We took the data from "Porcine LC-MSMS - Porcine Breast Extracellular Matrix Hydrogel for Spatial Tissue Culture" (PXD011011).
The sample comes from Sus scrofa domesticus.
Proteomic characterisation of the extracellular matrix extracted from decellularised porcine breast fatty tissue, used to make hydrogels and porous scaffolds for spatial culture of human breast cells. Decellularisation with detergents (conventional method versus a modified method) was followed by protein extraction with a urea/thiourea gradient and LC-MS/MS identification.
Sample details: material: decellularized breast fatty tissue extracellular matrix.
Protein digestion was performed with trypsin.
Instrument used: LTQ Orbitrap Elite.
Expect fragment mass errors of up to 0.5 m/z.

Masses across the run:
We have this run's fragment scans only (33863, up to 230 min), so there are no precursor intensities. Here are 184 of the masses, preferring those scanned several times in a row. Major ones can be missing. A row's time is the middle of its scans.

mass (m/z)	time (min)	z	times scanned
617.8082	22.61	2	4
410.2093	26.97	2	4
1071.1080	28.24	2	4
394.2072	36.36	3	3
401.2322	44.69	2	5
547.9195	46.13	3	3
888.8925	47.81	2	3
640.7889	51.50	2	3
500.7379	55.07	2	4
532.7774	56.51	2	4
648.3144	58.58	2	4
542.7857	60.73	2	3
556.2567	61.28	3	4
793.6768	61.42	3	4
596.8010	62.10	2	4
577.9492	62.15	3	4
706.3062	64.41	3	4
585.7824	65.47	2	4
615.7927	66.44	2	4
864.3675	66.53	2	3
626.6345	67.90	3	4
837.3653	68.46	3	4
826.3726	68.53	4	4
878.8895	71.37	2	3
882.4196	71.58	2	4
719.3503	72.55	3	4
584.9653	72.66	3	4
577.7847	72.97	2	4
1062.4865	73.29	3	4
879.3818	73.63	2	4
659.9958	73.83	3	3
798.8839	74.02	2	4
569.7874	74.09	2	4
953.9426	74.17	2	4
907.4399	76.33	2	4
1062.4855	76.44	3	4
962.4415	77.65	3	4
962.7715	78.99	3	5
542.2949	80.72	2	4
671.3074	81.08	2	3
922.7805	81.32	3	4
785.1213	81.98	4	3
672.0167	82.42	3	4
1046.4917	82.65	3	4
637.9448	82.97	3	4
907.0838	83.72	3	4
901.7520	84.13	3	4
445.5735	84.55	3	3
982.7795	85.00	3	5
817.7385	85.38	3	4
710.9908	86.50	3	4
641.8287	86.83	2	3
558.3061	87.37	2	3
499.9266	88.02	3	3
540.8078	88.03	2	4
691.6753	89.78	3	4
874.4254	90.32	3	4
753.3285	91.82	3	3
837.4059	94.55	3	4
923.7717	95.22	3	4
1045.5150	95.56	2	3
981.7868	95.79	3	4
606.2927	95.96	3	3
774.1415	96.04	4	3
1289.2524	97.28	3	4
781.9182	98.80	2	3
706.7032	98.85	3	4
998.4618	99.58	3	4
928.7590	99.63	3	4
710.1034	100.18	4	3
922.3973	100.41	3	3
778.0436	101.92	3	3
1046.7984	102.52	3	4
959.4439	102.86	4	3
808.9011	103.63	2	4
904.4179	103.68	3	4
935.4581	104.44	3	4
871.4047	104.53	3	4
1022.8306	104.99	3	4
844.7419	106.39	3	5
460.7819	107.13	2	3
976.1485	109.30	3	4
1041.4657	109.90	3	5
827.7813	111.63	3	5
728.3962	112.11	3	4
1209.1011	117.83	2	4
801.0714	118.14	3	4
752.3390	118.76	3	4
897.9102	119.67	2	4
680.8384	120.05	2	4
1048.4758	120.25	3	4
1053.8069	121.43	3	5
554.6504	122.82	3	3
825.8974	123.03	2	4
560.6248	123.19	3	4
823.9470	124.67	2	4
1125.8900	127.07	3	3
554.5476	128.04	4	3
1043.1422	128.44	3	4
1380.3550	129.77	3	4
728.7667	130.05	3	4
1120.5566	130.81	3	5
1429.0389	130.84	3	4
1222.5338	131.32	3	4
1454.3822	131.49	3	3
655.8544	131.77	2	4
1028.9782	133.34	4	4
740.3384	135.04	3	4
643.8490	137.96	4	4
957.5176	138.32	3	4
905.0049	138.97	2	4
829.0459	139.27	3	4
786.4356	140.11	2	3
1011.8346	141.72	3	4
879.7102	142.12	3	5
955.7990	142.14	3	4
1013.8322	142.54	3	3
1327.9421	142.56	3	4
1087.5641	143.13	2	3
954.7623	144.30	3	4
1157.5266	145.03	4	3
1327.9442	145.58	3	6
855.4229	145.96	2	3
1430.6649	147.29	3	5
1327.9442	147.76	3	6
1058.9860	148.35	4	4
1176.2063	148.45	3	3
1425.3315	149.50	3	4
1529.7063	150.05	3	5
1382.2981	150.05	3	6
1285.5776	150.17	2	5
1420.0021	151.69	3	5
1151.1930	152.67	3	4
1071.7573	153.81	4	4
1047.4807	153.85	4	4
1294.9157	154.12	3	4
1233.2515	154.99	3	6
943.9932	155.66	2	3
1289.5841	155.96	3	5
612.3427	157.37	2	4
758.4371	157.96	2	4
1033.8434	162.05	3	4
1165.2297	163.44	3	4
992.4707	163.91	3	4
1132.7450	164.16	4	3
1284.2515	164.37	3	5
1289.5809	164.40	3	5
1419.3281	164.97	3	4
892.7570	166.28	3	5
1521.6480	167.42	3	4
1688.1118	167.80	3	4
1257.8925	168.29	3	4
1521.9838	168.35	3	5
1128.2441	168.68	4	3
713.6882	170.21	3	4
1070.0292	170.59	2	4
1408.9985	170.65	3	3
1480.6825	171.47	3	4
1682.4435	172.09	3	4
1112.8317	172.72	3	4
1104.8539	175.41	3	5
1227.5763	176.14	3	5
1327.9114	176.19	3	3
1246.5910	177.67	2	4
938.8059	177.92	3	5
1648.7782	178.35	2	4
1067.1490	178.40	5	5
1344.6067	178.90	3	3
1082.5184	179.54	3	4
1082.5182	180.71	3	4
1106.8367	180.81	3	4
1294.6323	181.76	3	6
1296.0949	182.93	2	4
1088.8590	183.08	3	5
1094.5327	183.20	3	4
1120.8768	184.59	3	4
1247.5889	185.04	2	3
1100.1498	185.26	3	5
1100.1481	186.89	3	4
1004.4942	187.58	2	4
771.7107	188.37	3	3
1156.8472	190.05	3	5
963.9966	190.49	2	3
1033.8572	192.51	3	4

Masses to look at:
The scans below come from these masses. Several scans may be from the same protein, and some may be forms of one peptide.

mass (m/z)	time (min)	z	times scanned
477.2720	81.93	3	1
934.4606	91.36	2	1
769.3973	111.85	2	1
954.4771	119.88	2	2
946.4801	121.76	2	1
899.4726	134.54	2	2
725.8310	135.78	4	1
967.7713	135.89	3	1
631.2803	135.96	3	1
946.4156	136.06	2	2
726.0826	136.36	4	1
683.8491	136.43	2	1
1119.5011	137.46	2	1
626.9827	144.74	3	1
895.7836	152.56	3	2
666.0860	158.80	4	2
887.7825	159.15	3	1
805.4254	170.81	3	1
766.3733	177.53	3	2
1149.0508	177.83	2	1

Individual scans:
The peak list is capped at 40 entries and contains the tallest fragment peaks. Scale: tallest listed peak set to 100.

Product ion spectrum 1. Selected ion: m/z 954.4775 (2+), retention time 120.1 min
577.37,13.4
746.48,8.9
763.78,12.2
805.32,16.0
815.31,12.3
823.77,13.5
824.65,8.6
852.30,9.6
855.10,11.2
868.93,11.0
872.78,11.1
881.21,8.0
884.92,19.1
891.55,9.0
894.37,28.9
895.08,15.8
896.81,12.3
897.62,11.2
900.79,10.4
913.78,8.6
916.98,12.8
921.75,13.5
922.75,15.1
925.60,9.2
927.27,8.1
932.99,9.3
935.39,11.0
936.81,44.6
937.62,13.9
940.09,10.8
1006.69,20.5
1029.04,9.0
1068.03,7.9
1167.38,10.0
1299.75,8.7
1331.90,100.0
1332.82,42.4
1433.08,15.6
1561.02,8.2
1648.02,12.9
Labelled peaks:
577.37 → b5
881.21 → y16^2+
1006.69 → y9
1331.90 → y12
1332.82 → y12 isotope
1561.02 → y14
1648.02 → y15
ID: M[Oxidation]ISQTPEVTC[Carbamidomethyl]VVVDVSK, probability 0.70
From: IgG heavy chain (IGHG, L8B0V6), if the peptide is right

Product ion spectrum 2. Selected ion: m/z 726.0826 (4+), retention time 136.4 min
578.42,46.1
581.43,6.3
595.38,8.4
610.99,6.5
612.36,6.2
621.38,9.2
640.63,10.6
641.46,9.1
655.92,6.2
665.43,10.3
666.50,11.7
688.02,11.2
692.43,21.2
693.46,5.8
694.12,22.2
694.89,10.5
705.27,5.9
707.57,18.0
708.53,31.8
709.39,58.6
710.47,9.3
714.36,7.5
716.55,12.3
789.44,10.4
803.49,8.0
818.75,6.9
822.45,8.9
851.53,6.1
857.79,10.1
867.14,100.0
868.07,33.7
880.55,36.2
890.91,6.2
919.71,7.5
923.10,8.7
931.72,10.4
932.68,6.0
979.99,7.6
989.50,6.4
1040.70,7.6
Labelled peaks:
578.42 → y14^3+
665.43 → b6
867.14 → y14^2+
880.55 → y23^3+ or a9
931.72 → y15^2+
1040.70 → y17^2+
ID: DFSSVEGVSMEPGTFNVYPC[Carbamidomethyl]YHLHK via the M+1 peak, probability 0.65
From: Collagen alpha-1(XIV) chain (A0A480NIR7), if the peptide is right

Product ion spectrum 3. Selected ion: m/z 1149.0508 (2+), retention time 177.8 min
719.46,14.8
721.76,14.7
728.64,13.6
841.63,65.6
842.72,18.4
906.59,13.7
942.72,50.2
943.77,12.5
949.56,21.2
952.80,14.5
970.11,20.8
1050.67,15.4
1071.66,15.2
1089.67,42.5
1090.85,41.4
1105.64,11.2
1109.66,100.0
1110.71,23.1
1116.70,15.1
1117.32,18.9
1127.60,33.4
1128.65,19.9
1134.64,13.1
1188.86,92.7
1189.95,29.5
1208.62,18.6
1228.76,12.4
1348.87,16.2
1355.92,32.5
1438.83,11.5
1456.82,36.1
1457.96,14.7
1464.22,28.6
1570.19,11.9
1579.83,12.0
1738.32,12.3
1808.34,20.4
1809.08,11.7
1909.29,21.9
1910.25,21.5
Labelled peaks:
719.46 → y7
728.64 → b6
841.63 → b7
842.72 → b7 isotope
942.72 → b8
943.77 → b8 isotope
949.56 → y9
1071.66 → b9-18
1089.67 → b9
1109.66 → y10
1110.71 → y10 isotope
1188.86 → b10
1189.95 → b10 isotope
1208.62 → y11
1348.87 → b11
1355.92 → y12
1438.83 → y13-18
1456.82 → y13
1457.96 → y13 isotope
ID: KIEDELITFVC[Carbamidomethyl]ETASATC[Carbamidomethyl]PL, probability 0.90
From: Collagen alpha-1(XIV) chain (A0A480NIR7)

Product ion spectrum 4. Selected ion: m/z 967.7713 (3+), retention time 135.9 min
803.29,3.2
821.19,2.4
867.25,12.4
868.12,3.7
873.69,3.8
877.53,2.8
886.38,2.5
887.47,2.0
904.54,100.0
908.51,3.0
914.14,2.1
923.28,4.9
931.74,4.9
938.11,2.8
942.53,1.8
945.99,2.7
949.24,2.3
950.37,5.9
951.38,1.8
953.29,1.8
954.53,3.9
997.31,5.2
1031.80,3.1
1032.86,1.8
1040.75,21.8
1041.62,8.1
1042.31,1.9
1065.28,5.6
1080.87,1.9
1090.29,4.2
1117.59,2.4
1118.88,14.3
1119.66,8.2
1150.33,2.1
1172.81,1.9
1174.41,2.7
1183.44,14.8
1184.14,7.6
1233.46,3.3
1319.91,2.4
Labelled peaks:
867.25 → y14^2+
908.51 → b9
954.53 → y7
1040.75 → y17^2+
1117.59 → y8
1118.88 → y19^2+
1183.44 → y20^2+
1184.14 → b21^2+
ID: DFSSVEGVSMEPGTFNVYPC[Carbamidomethyl]YHLHK via the M+1 peak, probability 0.60 / DFSSVEGVSMEPGTFN[Deamidated]VYPC[Carbamidomethyl]YHLHK, probability 0.30
The extra dalton could be deamidation or an isotope peak.
From: Collagen alpha-1(XIV) chain (A0A480NIR7)

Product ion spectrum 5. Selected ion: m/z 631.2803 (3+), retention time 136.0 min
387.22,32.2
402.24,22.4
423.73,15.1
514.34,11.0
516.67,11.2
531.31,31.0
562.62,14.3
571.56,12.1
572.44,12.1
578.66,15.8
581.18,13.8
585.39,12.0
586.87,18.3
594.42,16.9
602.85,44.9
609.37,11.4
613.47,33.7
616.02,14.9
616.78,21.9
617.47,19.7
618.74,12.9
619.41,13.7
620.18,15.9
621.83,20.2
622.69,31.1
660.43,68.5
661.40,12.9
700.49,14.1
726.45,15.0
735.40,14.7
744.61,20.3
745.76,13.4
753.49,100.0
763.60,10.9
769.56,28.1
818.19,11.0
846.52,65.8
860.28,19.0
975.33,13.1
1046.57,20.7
Labelled peaks:
387.22 → b4
402.24 → y3
423.73 → y6^2+
516.67 → y7^2+
531.31 → y4
616.78 → b10^2+
660.43 → y5
700.49 → b7
753.49 → y11^2+
818.19 → y12^2+
846.52 → y6 or y13^2+
860.28 → b8
1046.57 → b9
ID: SLGEPSEC[Carbamidomethyl]WWEEINR, probability 0.99
From: Dermatopontin (DPT, P45846)

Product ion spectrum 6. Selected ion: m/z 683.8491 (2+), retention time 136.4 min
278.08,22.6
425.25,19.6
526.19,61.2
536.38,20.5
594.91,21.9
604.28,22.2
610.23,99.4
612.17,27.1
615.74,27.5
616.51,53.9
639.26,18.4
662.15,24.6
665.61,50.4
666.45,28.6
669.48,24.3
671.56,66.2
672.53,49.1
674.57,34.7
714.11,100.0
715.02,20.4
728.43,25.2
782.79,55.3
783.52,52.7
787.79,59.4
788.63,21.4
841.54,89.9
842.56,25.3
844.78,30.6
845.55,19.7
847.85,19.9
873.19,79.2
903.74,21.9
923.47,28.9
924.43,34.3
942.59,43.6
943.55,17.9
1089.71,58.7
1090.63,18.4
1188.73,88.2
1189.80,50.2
Relative to scan 3, the neutral mass is about 930.40 Da lighter. Shared peaks include that scan's b6, b7, b8, b9 and b10. Shifted by that mass: that scan's y11 to 278.08 (y2 here), y12 to 425.25 (y3 here), y13 to 526.19 (y4 here).
Labelled peaks:
278.08 → y2
425.25 → y3
526.19 → y4
594.91 → b10^2+
639.26 → y5
674.57 → p-18^2+
728.43 → b6
841.54 → b7
842.56 → b7 isotope
942.59 → b8
943.55 → b8 isotope
1089.71 → b9
1090.63 → b9 isotope
1188.73 → b10
1189.80 → b10 isotope
ID: KIEDELITFVC[Carbamidomethyl], probability 0.99
From: Collagen alpha-1(XIV) chain (A0A480NIR7)

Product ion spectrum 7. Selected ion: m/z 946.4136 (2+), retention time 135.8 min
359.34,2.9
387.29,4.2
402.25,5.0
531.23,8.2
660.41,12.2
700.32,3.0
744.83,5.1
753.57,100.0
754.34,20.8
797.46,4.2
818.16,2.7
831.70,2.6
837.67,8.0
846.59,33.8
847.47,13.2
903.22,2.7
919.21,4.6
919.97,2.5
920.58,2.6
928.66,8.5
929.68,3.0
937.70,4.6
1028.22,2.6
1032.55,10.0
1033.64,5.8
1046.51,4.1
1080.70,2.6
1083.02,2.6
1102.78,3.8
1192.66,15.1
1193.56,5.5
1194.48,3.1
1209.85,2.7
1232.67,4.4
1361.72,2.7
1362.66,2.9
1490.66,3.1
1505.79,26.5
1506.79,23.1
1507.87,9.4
Same neutral mass as scan 5, at another charge and at about the same time. Recurring here: scan 5's b4, b7, b9, y3, y4, y5, y11^2+ and y12^2+.
Labelled peaks:
359.34 → a4
387.29 → b4
402.25 → y3
531.23 → y4
660.41 → y5
700.32 → b7
753.57 → y11^2+
818.16 → y12^2+
846.59 → y6 or y13^2+
903.22 → y14^2+
937.70 → p-18^2+
1032.55 → y7
1033.64 → y7 isotope
1046.51 → b9
1192.66 → y8
1193.56 → y8 isotope
1232.67 → b10
1361.72 → b11
1362.66 → b11 isotope
1490.66 → b12
1505.79 → y11
1506.79 → y11 isotope
ID: SLGEPSEC[Carbamidomethyl]WWEEINR, probability 0.99
From: Dermatopontin (DPT, P45846)

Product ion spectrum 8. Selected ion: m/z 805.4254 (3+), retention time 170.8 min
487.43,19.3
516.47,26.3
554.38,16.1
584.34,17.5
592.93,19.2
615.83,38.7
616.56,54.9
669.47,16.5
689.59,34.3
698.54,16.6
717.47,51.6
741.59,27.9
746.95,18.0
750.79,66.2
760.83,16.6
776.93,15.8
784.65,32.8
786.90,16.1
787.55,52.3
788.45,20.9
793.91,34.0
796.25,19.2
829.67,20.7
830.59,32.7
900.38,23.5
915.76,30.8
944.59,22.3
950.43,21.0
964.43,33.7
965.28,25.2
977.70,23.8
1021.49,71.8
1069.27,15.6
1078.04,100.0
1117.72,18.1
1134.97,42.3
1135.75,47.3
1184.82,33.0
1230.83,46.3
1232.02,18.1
Labelled peaks:
487.43 → y4
516.47 → b4
592.93 → b10^2+
615.83 → y10^2+
616.56 → y5
741.59 → b13-18^2+
750.79 → b13^2+
793.91 → y13^2+
829.67 → b7
900.38 → b15^2+
915.76 → y7
950.43 → y16^2+
964.43 → b16^2+
1021.49 → b17^2+
1078.04 → b18^2+
1134.97 → b19^2+
1184.82 → b10
1230.83 → y10
1232.02 → y10 isotope
ID: FRVLPDTPEEPFALWEILNK, probability 0.80
From: Collagen alpha-1(XIV) chain (A0A480NIR7), if the peptide is right

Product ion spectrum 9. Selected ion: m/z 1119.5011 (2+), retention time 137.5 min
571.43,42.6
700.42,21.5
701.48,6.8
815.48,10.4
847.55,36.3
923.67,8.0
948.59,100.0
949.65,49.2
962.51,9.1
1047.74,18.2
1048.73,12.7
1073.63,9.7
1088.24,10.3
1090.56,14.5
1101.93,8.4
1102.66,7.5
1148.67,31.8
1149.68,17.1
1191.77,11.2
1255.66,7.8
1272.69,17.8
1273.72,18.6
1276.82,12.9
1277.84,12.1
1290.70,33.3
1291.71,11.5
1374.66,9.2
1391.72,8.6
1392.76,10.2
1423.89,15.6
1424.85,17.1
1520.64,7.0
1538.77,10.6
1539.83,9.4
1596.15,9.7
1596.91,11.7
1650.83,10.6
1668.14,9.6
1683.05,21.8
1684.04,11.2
Labelled peaks:
571.43 → y5
700.42 → b6 or y6
815.48 → b7
847.55 → y7
923.67 → y16^2+
948.59 → y8
949.65 → y8 isotope
962.51 → b8
1047.74 → y9
1048.73 → y9 isotope
1073.63 → b9-17
1090.56 → b9
1148.67 → y10
1149.68 → y10 isotope
1272.69 → b11-18
1273.72 → b11-17
1276.82 → y11
1277.84 → y11 isotope
1290.70 → b11
1291.71 → b11 isotope
1374.66 → b12-17
1391.72 → b12
1423.89 → y12
1424.85 → y12 isotope
1520.64 → b13-18
1538.77 → b13
1539.83 → b13 isotope
1650.83 → b14-17
1683.05 → y15
1684.04 → y15 isotope
ID: NYDYSGDFQTVTFEGPEIR, probability 0.99
From: Collagen alpha-1(XIV) chain (A0A480NIR7)

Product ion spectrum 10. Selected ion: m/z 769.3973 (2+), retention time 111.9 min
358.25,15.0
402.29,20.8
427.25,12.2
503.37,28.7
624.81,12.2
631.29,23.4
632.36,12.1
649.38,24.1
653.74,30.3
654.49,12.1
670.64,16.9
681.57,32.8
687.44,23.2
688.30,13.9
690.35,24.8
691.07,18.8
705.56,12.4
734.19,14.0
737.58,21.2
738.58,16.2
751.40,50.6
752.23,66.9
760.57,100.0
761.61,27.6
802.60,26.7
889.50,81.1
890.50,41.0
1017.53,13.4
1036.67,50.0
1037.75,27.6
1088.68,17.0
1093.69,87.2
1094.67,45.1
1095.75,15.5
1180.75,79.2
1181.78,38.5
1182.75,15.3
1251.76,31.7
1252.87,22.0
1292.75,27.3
Labelled peaks:
358.25 → b4
402.29 → y4
427.25 → b5-18
503.37 → y5
631.29 → b7-18
649.38 → b7
687.44 → y7
734.19 → y15^2+
760.57 → p-18^2+
802.60 → y8
889.50 → y9
890.50 → y9 isotope
1017.53 → b11-18
1036.67 → y10
1037.75 → y10 isotope
1093.69 → y11
1094.67 → y11 isotope
1180.75 → y12
1181.78 → y12 isotope
1251.76 → y13
1252.87 → y13 isotope
1292.75 → b14
ID: ASQASGFSDALTGVVK, probability 0.99
From: Collagen alpha-1(XIV) chain (A0A480NIR7)

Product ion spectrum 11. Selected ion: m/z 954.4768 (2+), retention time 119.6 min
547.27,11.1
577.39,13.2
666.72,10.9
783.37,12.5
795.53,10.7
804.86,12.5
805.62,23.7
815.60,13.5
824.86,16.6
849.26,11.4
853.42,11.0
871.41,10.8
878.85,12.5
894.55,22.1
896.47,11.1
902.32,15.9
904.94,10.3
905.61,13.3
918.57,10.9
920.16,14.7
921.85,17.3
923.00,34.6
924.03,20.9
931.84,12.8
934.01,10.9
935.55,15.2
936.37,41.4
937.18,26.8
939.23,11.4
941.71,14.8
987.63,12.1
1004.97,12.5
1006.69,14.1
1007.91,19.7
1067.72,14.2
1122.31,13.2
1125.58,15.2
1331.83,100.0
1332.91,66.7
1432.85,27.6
Labelled peaks:
547.27 → y5
577.39 → b5
666.72 → y12^2+
905.61 → y8
1006.69 → y9
1331.83 → y12
1332.91 → y12 isotope
1432.85 → y13
ID: M[Oxidation]ISQTPEVTC[Carbamidomethyl]VVVDVSK, probability 0.80
From: IgG heavy chain (IGHG, L8B0V6), if the peptide is right

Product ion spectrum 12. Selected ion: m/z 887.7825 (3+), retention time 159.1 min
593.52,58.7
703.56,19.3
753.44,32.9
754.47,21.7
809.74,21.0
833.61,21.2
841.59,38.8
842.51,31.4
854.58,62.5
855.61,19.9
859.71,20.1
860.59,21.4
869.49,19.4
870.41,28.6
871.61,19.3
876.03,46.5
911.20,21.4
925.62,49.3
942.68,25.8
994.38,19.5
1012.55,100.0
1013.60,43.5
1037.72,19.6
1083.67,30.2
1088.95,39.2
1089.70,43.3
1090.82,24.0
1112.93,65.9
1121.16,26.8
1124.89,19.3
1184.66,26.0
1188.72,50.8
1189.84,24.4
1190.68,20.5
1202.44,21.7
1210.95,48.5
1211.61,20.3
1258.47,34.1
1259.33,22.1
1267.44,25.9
Compared with scan 3, this peptide measures about 364.24 Da heavier. Recurring here: scan 3's b7, b8, b9 and b10. Shifted by that mass: scan 3's y7 to 1083.67 (y10 here).
Labelled peaks:
593.52 → y5
753.44 → y6
841.59 → b7
854.58 → y7
855.61 → y7 isotope
911.20 → y16^2+
925.62 → y8
942.68 → b8
1012.55 → y9
1013.60 → y9 isotope
1083.67 → y10
1088.95 → y19^2+
1089.70 → b9
1090.82 → b9 isotope
1184.66 → y11
1188.72 → b10
1210.95 → y21^2+
1258.47 → b22^2+
1267.44 → y22^2+
ID: KIEDELITFVC[Carbamidomethyl]ETASATC[Carbamidomethyl]PLVHK, probability 0.99
From: Collagen alpha-1(XIV) chain (A0A480NIR7)

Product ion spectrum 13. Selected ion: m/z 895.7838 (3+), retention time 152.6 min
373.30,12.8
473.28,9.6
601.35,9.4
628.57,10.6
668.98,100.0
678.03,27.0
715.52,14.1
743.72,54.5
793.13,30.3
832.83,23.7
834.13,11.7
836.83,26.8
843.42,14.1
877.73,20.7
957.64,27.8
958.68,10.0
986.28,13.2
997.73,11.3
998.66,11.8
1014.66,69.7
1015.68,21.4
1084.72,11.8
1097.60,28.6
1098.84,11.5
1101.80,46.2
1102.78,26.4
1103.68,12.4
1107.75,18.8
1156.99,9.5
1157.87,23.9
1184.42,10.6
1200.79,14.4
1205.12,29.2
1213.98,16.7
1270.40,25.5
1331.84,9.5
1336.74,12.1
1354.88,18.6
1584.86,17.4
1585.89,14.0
Labelled peaks:
373.30 → y3
473.28 → b5
628.57 → b13^2+
668.98 → b14-18^2+
678.03 → b14^2+
715.52 → y6
743.72 → b15^2+
793.13 → b16^2+
836.83 → b17^2+
957.64 → y8
986.28 → b20^2+
998.66 → b10
1014.66 → y9
1015.68 → y9 isotope
1084.72 → y10-17
1097.60 → b11
1101.80 → y10
1102.78 → y10 isotope
1156.99 → b23^2+
1184.42 → y23-18^2+
1200.79 → y11
1213.98 → b24^2+
1270.40 → b25^2+
1331.84 → y12
1336.74 → b14-18
1354.88 → b14
1584.86 → b16
1585.89 → b16 isotope
ID: TAQGDPAEEVVGTVMVSGNQNDLLLK, probability 0.99
From: Collagen alpha-1(XIV) chain (A0A480NIR7)

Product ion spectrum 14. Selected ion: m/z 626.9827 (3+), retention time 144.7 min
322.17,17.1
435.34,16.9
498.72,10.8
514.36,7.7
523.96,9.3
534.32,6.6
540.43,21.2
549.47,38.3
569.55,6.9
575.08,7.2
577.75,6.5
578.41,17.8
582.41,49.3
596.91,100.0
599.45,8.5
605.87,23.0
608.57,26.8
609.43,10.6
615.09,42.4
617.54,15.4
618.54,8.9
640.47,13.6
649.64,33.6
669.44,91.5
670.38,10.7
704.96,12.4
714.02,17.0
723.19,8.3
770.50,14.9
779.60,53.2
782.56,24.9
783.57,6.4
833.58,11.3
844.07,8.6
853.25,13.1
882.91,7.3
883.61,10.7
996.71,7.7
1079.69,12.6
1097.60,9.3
Labelled peaks:
322.17 → y2
435.34 → y3
498.72 → b9^2+
523.96 → y8^2+
534.32 → b5
540.43 → b10-18^2+
549.47 → b10^2+
582.41 → y4
596.91 → b11-18^2+
605.87 → b11^2+
640.47 → b12-18^2+
649.64 → b12^2+
669.44 → y5
670.38 → y5 isotope
714.02 → b13-18^2+
723.19 → b13^2+
770.50 → b14-18^2+
779.60 → b14^2+
782.56 → y6
783.57 → y6 isotope
833.58 → b8
844.07 → b15-18^2+
853.25 → b15^2+
883.61 → y7
996.71 → b9
1097.60 → b10
ID: HPEGLPSDYTISFLFR, probability 0.99
From: Collagen alpha-1(XIV) chain (A0A480NIR7)

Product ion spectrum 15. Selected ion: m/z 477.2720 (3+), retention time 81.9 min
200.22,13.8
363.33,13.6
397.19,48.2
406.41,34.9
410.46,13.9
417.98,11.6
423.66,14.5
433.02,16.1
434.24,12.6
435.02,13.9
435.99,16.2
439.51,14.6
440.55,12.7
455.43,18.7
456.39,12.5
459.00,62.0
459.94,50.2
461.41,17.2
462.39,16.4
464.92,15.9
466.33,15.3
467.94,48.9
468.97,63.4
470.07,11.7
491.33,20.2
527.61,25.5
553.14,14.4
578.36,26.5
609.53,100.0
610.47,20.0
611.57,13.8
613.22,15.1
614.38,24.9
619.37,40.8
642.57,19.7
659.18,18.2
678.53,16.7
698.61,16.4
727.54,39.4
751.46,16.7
Labelled peaks:
406.41 → b7^2+
410.46 → y7^2+
491.33 → y4
578.36 → b10^2+
619.37 → y5
642.57 → b11^2+
698.61 → b6
ID: RIVIESLQDTQK, probability 0.98
From: Collagen alpha-1(XIV) chain (A0A480NIR7)

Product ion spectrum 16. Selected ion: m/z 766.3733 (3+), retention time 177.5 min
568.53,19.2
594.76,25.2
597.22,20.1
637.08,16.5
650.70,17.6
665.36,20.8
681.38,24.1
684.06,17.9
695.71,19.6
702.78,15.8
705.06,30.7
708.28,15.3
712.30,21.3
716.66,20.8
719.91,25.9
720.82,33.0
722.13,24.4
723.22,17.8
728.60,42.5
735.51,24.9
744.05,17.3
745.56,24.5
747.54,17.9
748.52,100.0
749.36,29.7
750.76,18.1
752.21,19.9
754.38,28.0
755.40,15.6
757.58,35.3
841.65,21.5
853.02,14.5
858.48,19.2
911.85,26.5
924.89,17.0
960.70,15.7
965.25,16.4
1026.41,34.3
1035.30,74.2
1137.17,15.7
Labelled peaks: none made
ID: none found

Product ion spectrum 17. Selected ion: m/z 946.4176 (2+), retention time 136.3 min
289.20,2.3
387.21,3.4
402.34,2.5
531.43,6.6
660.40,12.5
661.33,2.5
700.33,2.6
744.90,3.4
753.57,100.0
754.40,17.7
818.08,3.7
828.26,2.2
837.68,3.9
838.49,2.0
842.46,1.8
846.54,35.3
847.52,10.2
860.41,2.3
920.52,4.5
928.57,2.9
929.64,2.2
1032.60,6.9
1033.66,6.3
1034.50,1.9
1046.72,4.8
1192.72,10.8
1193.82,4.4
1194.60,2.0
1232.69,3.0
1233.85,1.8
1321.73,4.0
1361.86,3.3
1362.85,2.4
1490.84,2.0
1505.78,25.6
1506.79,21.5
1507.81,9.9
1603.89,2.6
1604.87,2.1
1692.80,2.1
Same neutral mass as scan 5, at another charge and at about the same time. Recurring here: that scan's b7, b8, b9, y3, y4, y5, y11^2+ and y12^2+.
Labelled peaks:
289.20 → y2
387.21 → b4
402.34 → y3
531.43 → y4
660.40 → y5
661.33 → y5 isotope
700.33 → b7
753.57 → y11^2+
818.08 → y12^2+
837.68 → y13-18^2+
842.46 → b8-18
846.54 → y6
847.52 → y6 isotope
860.41 → b8
1032.60 → y7
1046.72 → b9
1192.72 → y8
1193.82 → y8 isotope
1232.69 → b10
1233.85 → b10 isotope
1321.73 → y9
1361.86 → b11
1362.85 → b11 isotope
1490.84 → b12
1505.78 → y11
1506.79 → y11 isotope
1603.89 → b13
1604.87 → b13 isotope
ID: SLGEPSEC[Carbamidomethyl]WWEEINR, probability 0.99
From: Dermatopontin (DPT, P45846)

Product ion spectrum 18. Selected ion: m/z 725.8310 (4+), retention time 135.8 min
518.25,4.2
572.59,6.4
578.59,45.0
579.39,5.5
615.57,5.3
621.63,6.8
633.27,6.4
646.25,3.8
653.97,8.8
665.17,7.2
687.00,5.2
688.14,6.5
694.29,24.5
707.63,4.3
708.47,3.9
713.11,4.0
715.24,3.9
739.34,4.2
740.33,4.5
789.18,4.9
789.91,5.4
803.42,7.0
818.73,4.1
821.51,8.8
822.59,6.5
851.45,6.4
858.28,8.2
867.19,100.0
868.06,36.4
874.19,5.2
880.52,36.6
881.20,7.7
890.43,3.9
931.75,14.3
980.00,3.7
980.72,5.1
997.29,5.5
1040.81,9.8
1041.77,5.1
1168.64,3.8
Labelled peaks:
518.25 → b5-18
578.59 → y14^3+
633.27 → b12^2+
694.29 → y17^3+ or a7
789.91 → y12^2+
803.42 → b8-18
821.51 → b8
858.28 → y14-18^2+ or y14-17^2+
867.19 → y14^2+
880.52 → y23^3+
890.43 → b9-18
931.75 → y15^2+
1040.81 → y17^2+
1168.64 → b11
ID: DFSSVEGVSMEPGTFNVYPC[Carbamidomethyl]YHLHK, probability 0.90
From: Collagen alpha-1(XIV) chain (A0A480NIR7)

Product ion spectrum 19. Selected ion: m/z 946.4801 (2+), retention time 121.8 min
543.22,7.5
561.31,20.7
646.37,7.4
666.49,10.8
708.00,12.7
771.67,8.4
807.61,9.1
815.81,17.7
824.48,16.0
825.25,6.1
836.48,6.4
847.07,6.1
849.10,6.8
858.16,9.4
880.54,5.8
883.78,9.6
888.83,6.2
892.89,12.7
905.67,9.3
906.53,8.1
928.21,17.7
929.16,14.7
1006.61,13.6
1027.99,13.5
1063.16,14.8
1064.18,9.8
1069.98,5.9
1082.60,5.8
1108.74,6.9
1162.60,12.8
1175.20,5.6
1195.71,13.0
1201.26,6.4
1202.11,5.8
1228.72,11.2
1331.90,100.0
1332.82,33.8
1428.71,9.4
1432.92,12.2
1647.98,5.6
Labelled peaks:
543.22 → b5-18
561.31 → b5
646.37 → y6
666.49 → y12^2+
708.00 → y13-18^2+
815.81 → y15-18^2+
824.48 → y15^2+
905.67 → y8
1006.61 → y9
1228.72 → b11-18
1331.90 → y12
1332.82 → y12 isotope
1432.92 → y13
1647.98 → y15
ID: MISQTPEVTC[Carbamidomethyl]VVVDVSK, probability 0.90
From: IgG heavy chain (IGHG, L8B0V6)

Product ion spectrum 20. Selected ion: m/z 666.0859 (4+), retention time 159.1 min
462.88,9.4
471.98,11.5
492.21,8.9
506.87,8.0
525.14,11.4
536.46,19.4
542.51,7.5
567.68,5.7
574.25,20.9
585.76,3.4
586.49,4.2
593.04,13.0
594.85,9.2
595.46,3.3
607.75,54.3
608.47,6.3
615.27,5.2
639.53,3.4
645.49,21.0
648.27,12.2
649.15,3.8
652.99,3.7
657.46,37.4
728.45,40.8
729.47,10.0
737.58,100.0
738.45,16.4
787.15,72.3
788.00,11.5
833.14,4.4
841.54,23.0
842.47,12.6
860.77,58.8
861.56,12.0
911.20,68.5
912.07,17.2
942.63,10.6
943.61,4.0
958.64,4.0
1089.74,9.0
The same neutral mass as scan 12, in a different charge state and at about the same time. Shared peaks include that scan's b7, b8, b9 and y16^2+.
Labelled peaks:
471.98 → b8^2+
492.21 → y13^3+
506.87 → y9^2+
525.14 → y14^3+
542.51 → y10^2+
574.25 → y15^3+
593.04 → y11^2+
594.85 → b10^2+
607.75 → y16^3+
615.27 → b5
645.49 → y17^3+
657.46 → y12^2+
728.45 → b6
729.47 → b6 isotope
737.58 → y13^2+
787.15 → y14^2+
841.54 → b7
842.47 → b7 isotope
860.77 → y15^2+
911.20 → y16^2+
942.63 → b8
943.61 → b8 isotope
958.64 → y17-18^2+
1089.74 → b9
ID: KIEDELITFVC[Carbamidomethyl]ETASATC[Carbamidomethyl]PLVHK, probability 0.99
From: Collagen alpha-1(XIV) chain (A0A480NIR7)

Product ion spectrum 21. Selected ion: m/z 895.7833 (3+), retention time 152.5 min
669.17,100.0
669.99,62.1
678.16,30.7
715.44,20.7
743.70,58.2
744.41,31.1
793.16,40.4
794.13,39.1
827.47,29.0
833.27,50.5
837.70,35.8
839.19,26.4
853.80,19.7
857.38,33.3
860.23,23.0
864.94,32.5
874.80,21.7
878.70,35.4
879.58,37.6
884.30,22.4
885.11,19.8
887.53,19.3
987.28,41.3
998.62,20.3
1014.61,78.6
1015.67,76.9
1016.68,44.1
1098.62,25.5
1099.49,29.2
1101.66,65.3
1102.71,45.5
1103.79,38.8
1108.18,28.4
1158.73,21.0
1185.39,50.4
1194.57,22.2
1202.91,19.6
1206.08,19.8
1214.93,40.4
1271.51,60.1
Same precursor as scan 13 and at about the same time. Shared peaks include scan 13's b10, b14^2+, b15^2+, b16^2+, y6, y9 and y10.
Labelled peaks:
678.16 → b14^2+
715.44 → y6
743.70 → b15^2+
793.16 → b16^2+
827.47 → b17-18^2+
864.94 → b18^2+
998.62 → b10
1014.61 → y9
1101.66 → y10
1102.71 → y10 isotope
ID: TAQGDPAEEVVGTVMVSGNQNDLLLK, probability 0.60
From: Collagen alpha-1(XIV) chain (A0A480NIR7), if the peptide is right

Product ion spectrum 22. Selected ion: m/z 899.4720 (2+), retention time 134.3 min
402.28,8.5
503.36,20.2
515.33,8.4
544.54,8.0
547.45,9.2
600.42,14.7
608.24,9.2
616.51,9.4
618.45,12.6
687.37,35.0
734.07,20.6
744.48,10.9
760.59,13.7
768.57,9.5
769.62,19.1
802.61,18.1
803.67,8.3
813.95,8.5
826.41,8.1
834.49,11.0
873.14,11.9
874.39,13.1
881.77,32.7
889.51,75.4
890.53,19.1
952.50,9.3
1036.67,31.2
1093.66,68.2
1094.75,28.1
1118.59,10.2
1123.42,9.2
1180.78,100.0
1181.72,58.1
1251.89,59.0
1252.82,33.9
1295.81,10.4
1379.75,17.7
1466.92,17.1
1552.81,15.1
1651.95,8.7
Against scan 10, this peptide measures about 260.15 Da heavier. Shared peaks include scan 10's y7, y8, y9, y10, y11, y12, y13 and y15^2+. Shifted by that mass: that scan's b4 to 618.45 (b6 here), b14 to 1552.81 (b16 here).
Labelled peaks:
402.28 → y4
503.36 → y5
547.45 → b5
600.42 → b6-18
616.51 → y6
618.45 → b6
687.37 → y7
734.07 → y15^2+
744.48 → b8-18
760.59 → y16-18^2+
769.62 → y16^2+
802.61 → y8
803.67 → y8 isotope
889.51 → y9
1036.67 → y10
1093.66 → y11
1094.75 → y11 isotope
1180.78 → y12
1181.72 → y12 isotope
1251.89 → y13
1252.82 → y13 isotope
1295.81 → b13
1379.75 → y14
1466.92 → y15
1552.81 → b16
1651.95 → b17
ID: IFASQASGFSDALTGVVK, probability 0.99
From: Collagen alpha-1(XIV) chain (A0A480NIR7)

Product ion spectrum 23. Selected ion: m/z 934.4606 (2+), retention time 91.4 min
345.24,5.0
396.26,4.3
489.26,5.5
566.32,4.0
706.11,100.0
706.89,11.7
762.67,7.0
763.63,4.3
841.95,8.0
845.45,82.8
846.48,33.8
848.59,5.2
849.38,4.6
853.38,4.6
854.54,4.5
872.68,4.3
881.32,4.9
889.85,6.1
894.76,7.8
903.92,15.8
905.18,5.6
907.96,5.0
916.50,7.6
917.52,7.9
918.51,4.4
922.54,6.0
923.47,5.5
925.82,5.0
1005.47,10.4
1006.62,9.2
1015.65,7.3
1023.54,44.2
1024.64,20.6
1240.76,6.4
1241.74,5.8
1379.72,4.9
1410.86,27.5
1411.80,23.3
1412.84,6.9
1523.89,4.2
Labelled peaks:
489.26 → y5
706.11 → y15^2+
762.67 → y16^2+
845.45 → y9
846.48 → y9 isotope
853.38 → b9
1005.47 → b11-18
1015.65 → y11
1023.54 → b11
1024.64 → b11 isotope
1240.76 → y13
1241.74 → y13 isotope
1379.72 → b15
1410.86 → y15
1411.80 → y15 isotope
ID: GETGLP[Oxidation]GPQGIP[Oxidation]GSVGSP[Oxidation]GR, probability 0.40
From: Collagen alpha-1(XIV) chain (A0A480NIR7), if the peptide is right

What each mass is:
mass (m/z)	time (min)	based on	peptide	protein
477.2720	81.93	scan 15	RIVIESLQDTQK	Collagen alpha-1(XIV) chain (A0A480NIR7)
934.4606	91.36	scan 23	GETGLP[Oxidation]GPQGIP[Oxidation]GSVGSP[Oxidation]GR (only a guess)	Collagen alpha-1(XIV) chain (A0A480NIR7), if the peptide is right
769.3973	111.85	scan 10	ASQASGFSDALTGVVK	Collagen alpha-1(XIV) chain (A0A480NIR7)
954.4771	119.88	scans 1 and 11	M[Oxidation]ISQTPEVTC[Carbamidomethyl]VVVDVSK (uncertain)	IGHG, if the peptide is right
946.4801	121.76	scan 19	MISQTPEVTC[Carbamidomethyl]VVVDVSK	IGHG
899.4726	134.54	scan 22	IFASQASGFSDALTGVVK	Collagen alpha-1(XIV) chain (A0A480NIR7)
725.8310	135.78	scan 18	DFSSVEGVSMEPGTFNVYPC[Carbamidomethyl]YHLHK	Collagen alpha-1(XIV) chain (A0A480NIR7)
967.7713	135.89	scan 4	DFSSVEGVSMEPGTFNVYPC[Carbamidomethyl]YHLHK via the M+1 peak (uncertain)	Collagen alpha-1(XIV) chain (A0A480NIR7)
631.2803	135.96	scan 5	SLGEPSEC[Carbamidomethyl]WWEEINR	DPT
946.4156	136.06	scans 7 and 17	SLGEPSEC[Carbamidomethyl]WWEEINR	DPT
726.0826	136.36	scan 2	DFSSVEGVSMEPGTFNVYPC[Carbamidomethyl]YHLHK via the M+1 peak (uncertain)	Collagen alpha-1(XIV) chain (A0A480NIR7), if the peptide is right
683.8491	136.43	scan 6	KIEDELITFVC[Carbamidomethyl]	Collagen alpha-1(XIV) chain (A0A480NIR7)
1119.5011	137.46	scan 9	NYDYSGDFQTVTFEGPEIR	Collagen alpha-1(XIV) chain (A0A480NIR7)
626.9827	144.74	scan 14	HPEGLPSDYTISFLFR	Collagen alpha-1(XIV) chain (A0A480NIR7)
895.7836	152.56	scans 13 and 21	TAQGDPAEEVVGTVMVSGNQNDLLLK	Collagen alpha-1(XIV) chain (A0A480NIR7)
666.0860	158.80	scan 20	KIEDELITFVC[Carbamidomethyl]ETASATC[Carbamidomethyl]PLVHK	Collagen alpha-1(XIV) chain (A0A480NIR7)
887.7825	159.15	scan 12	KIEDELITFVC[Carbamidomethyl]ETASATC[Carbamidomethyl]PLVHK	Collagen alpha-1(XIV) chain (A0A480NIR7)
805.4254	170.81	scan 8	FRVLPDTPEEPFALWEILNK (uncertain)	Collagen alpha-1(XIV) chain (A0A480NIR7), if the peptide is right
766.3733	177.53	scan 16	unknown	-
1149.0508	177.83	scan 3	KIEDELITFVC[Carbamidomethyl]ETASATC[Carbamidomethyl]PL	Collagen alpha-1(XIV) chain (A0A480NIR7)

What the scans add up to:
- Scans 3, 4, 6, 9, 10, 12, 13, 14, 15, 18, 20 and 22: 10 peptides of Collagen alpha-1(XIV) chain (A0A480NIR7). These scans cover residues 771-796, 899-916, 949-960, 1200-1222, 1242-1266, 1278-1293 and 1332-1350 of its 1796 residues. Scans 2, 8, 21 and 23 may belong here too.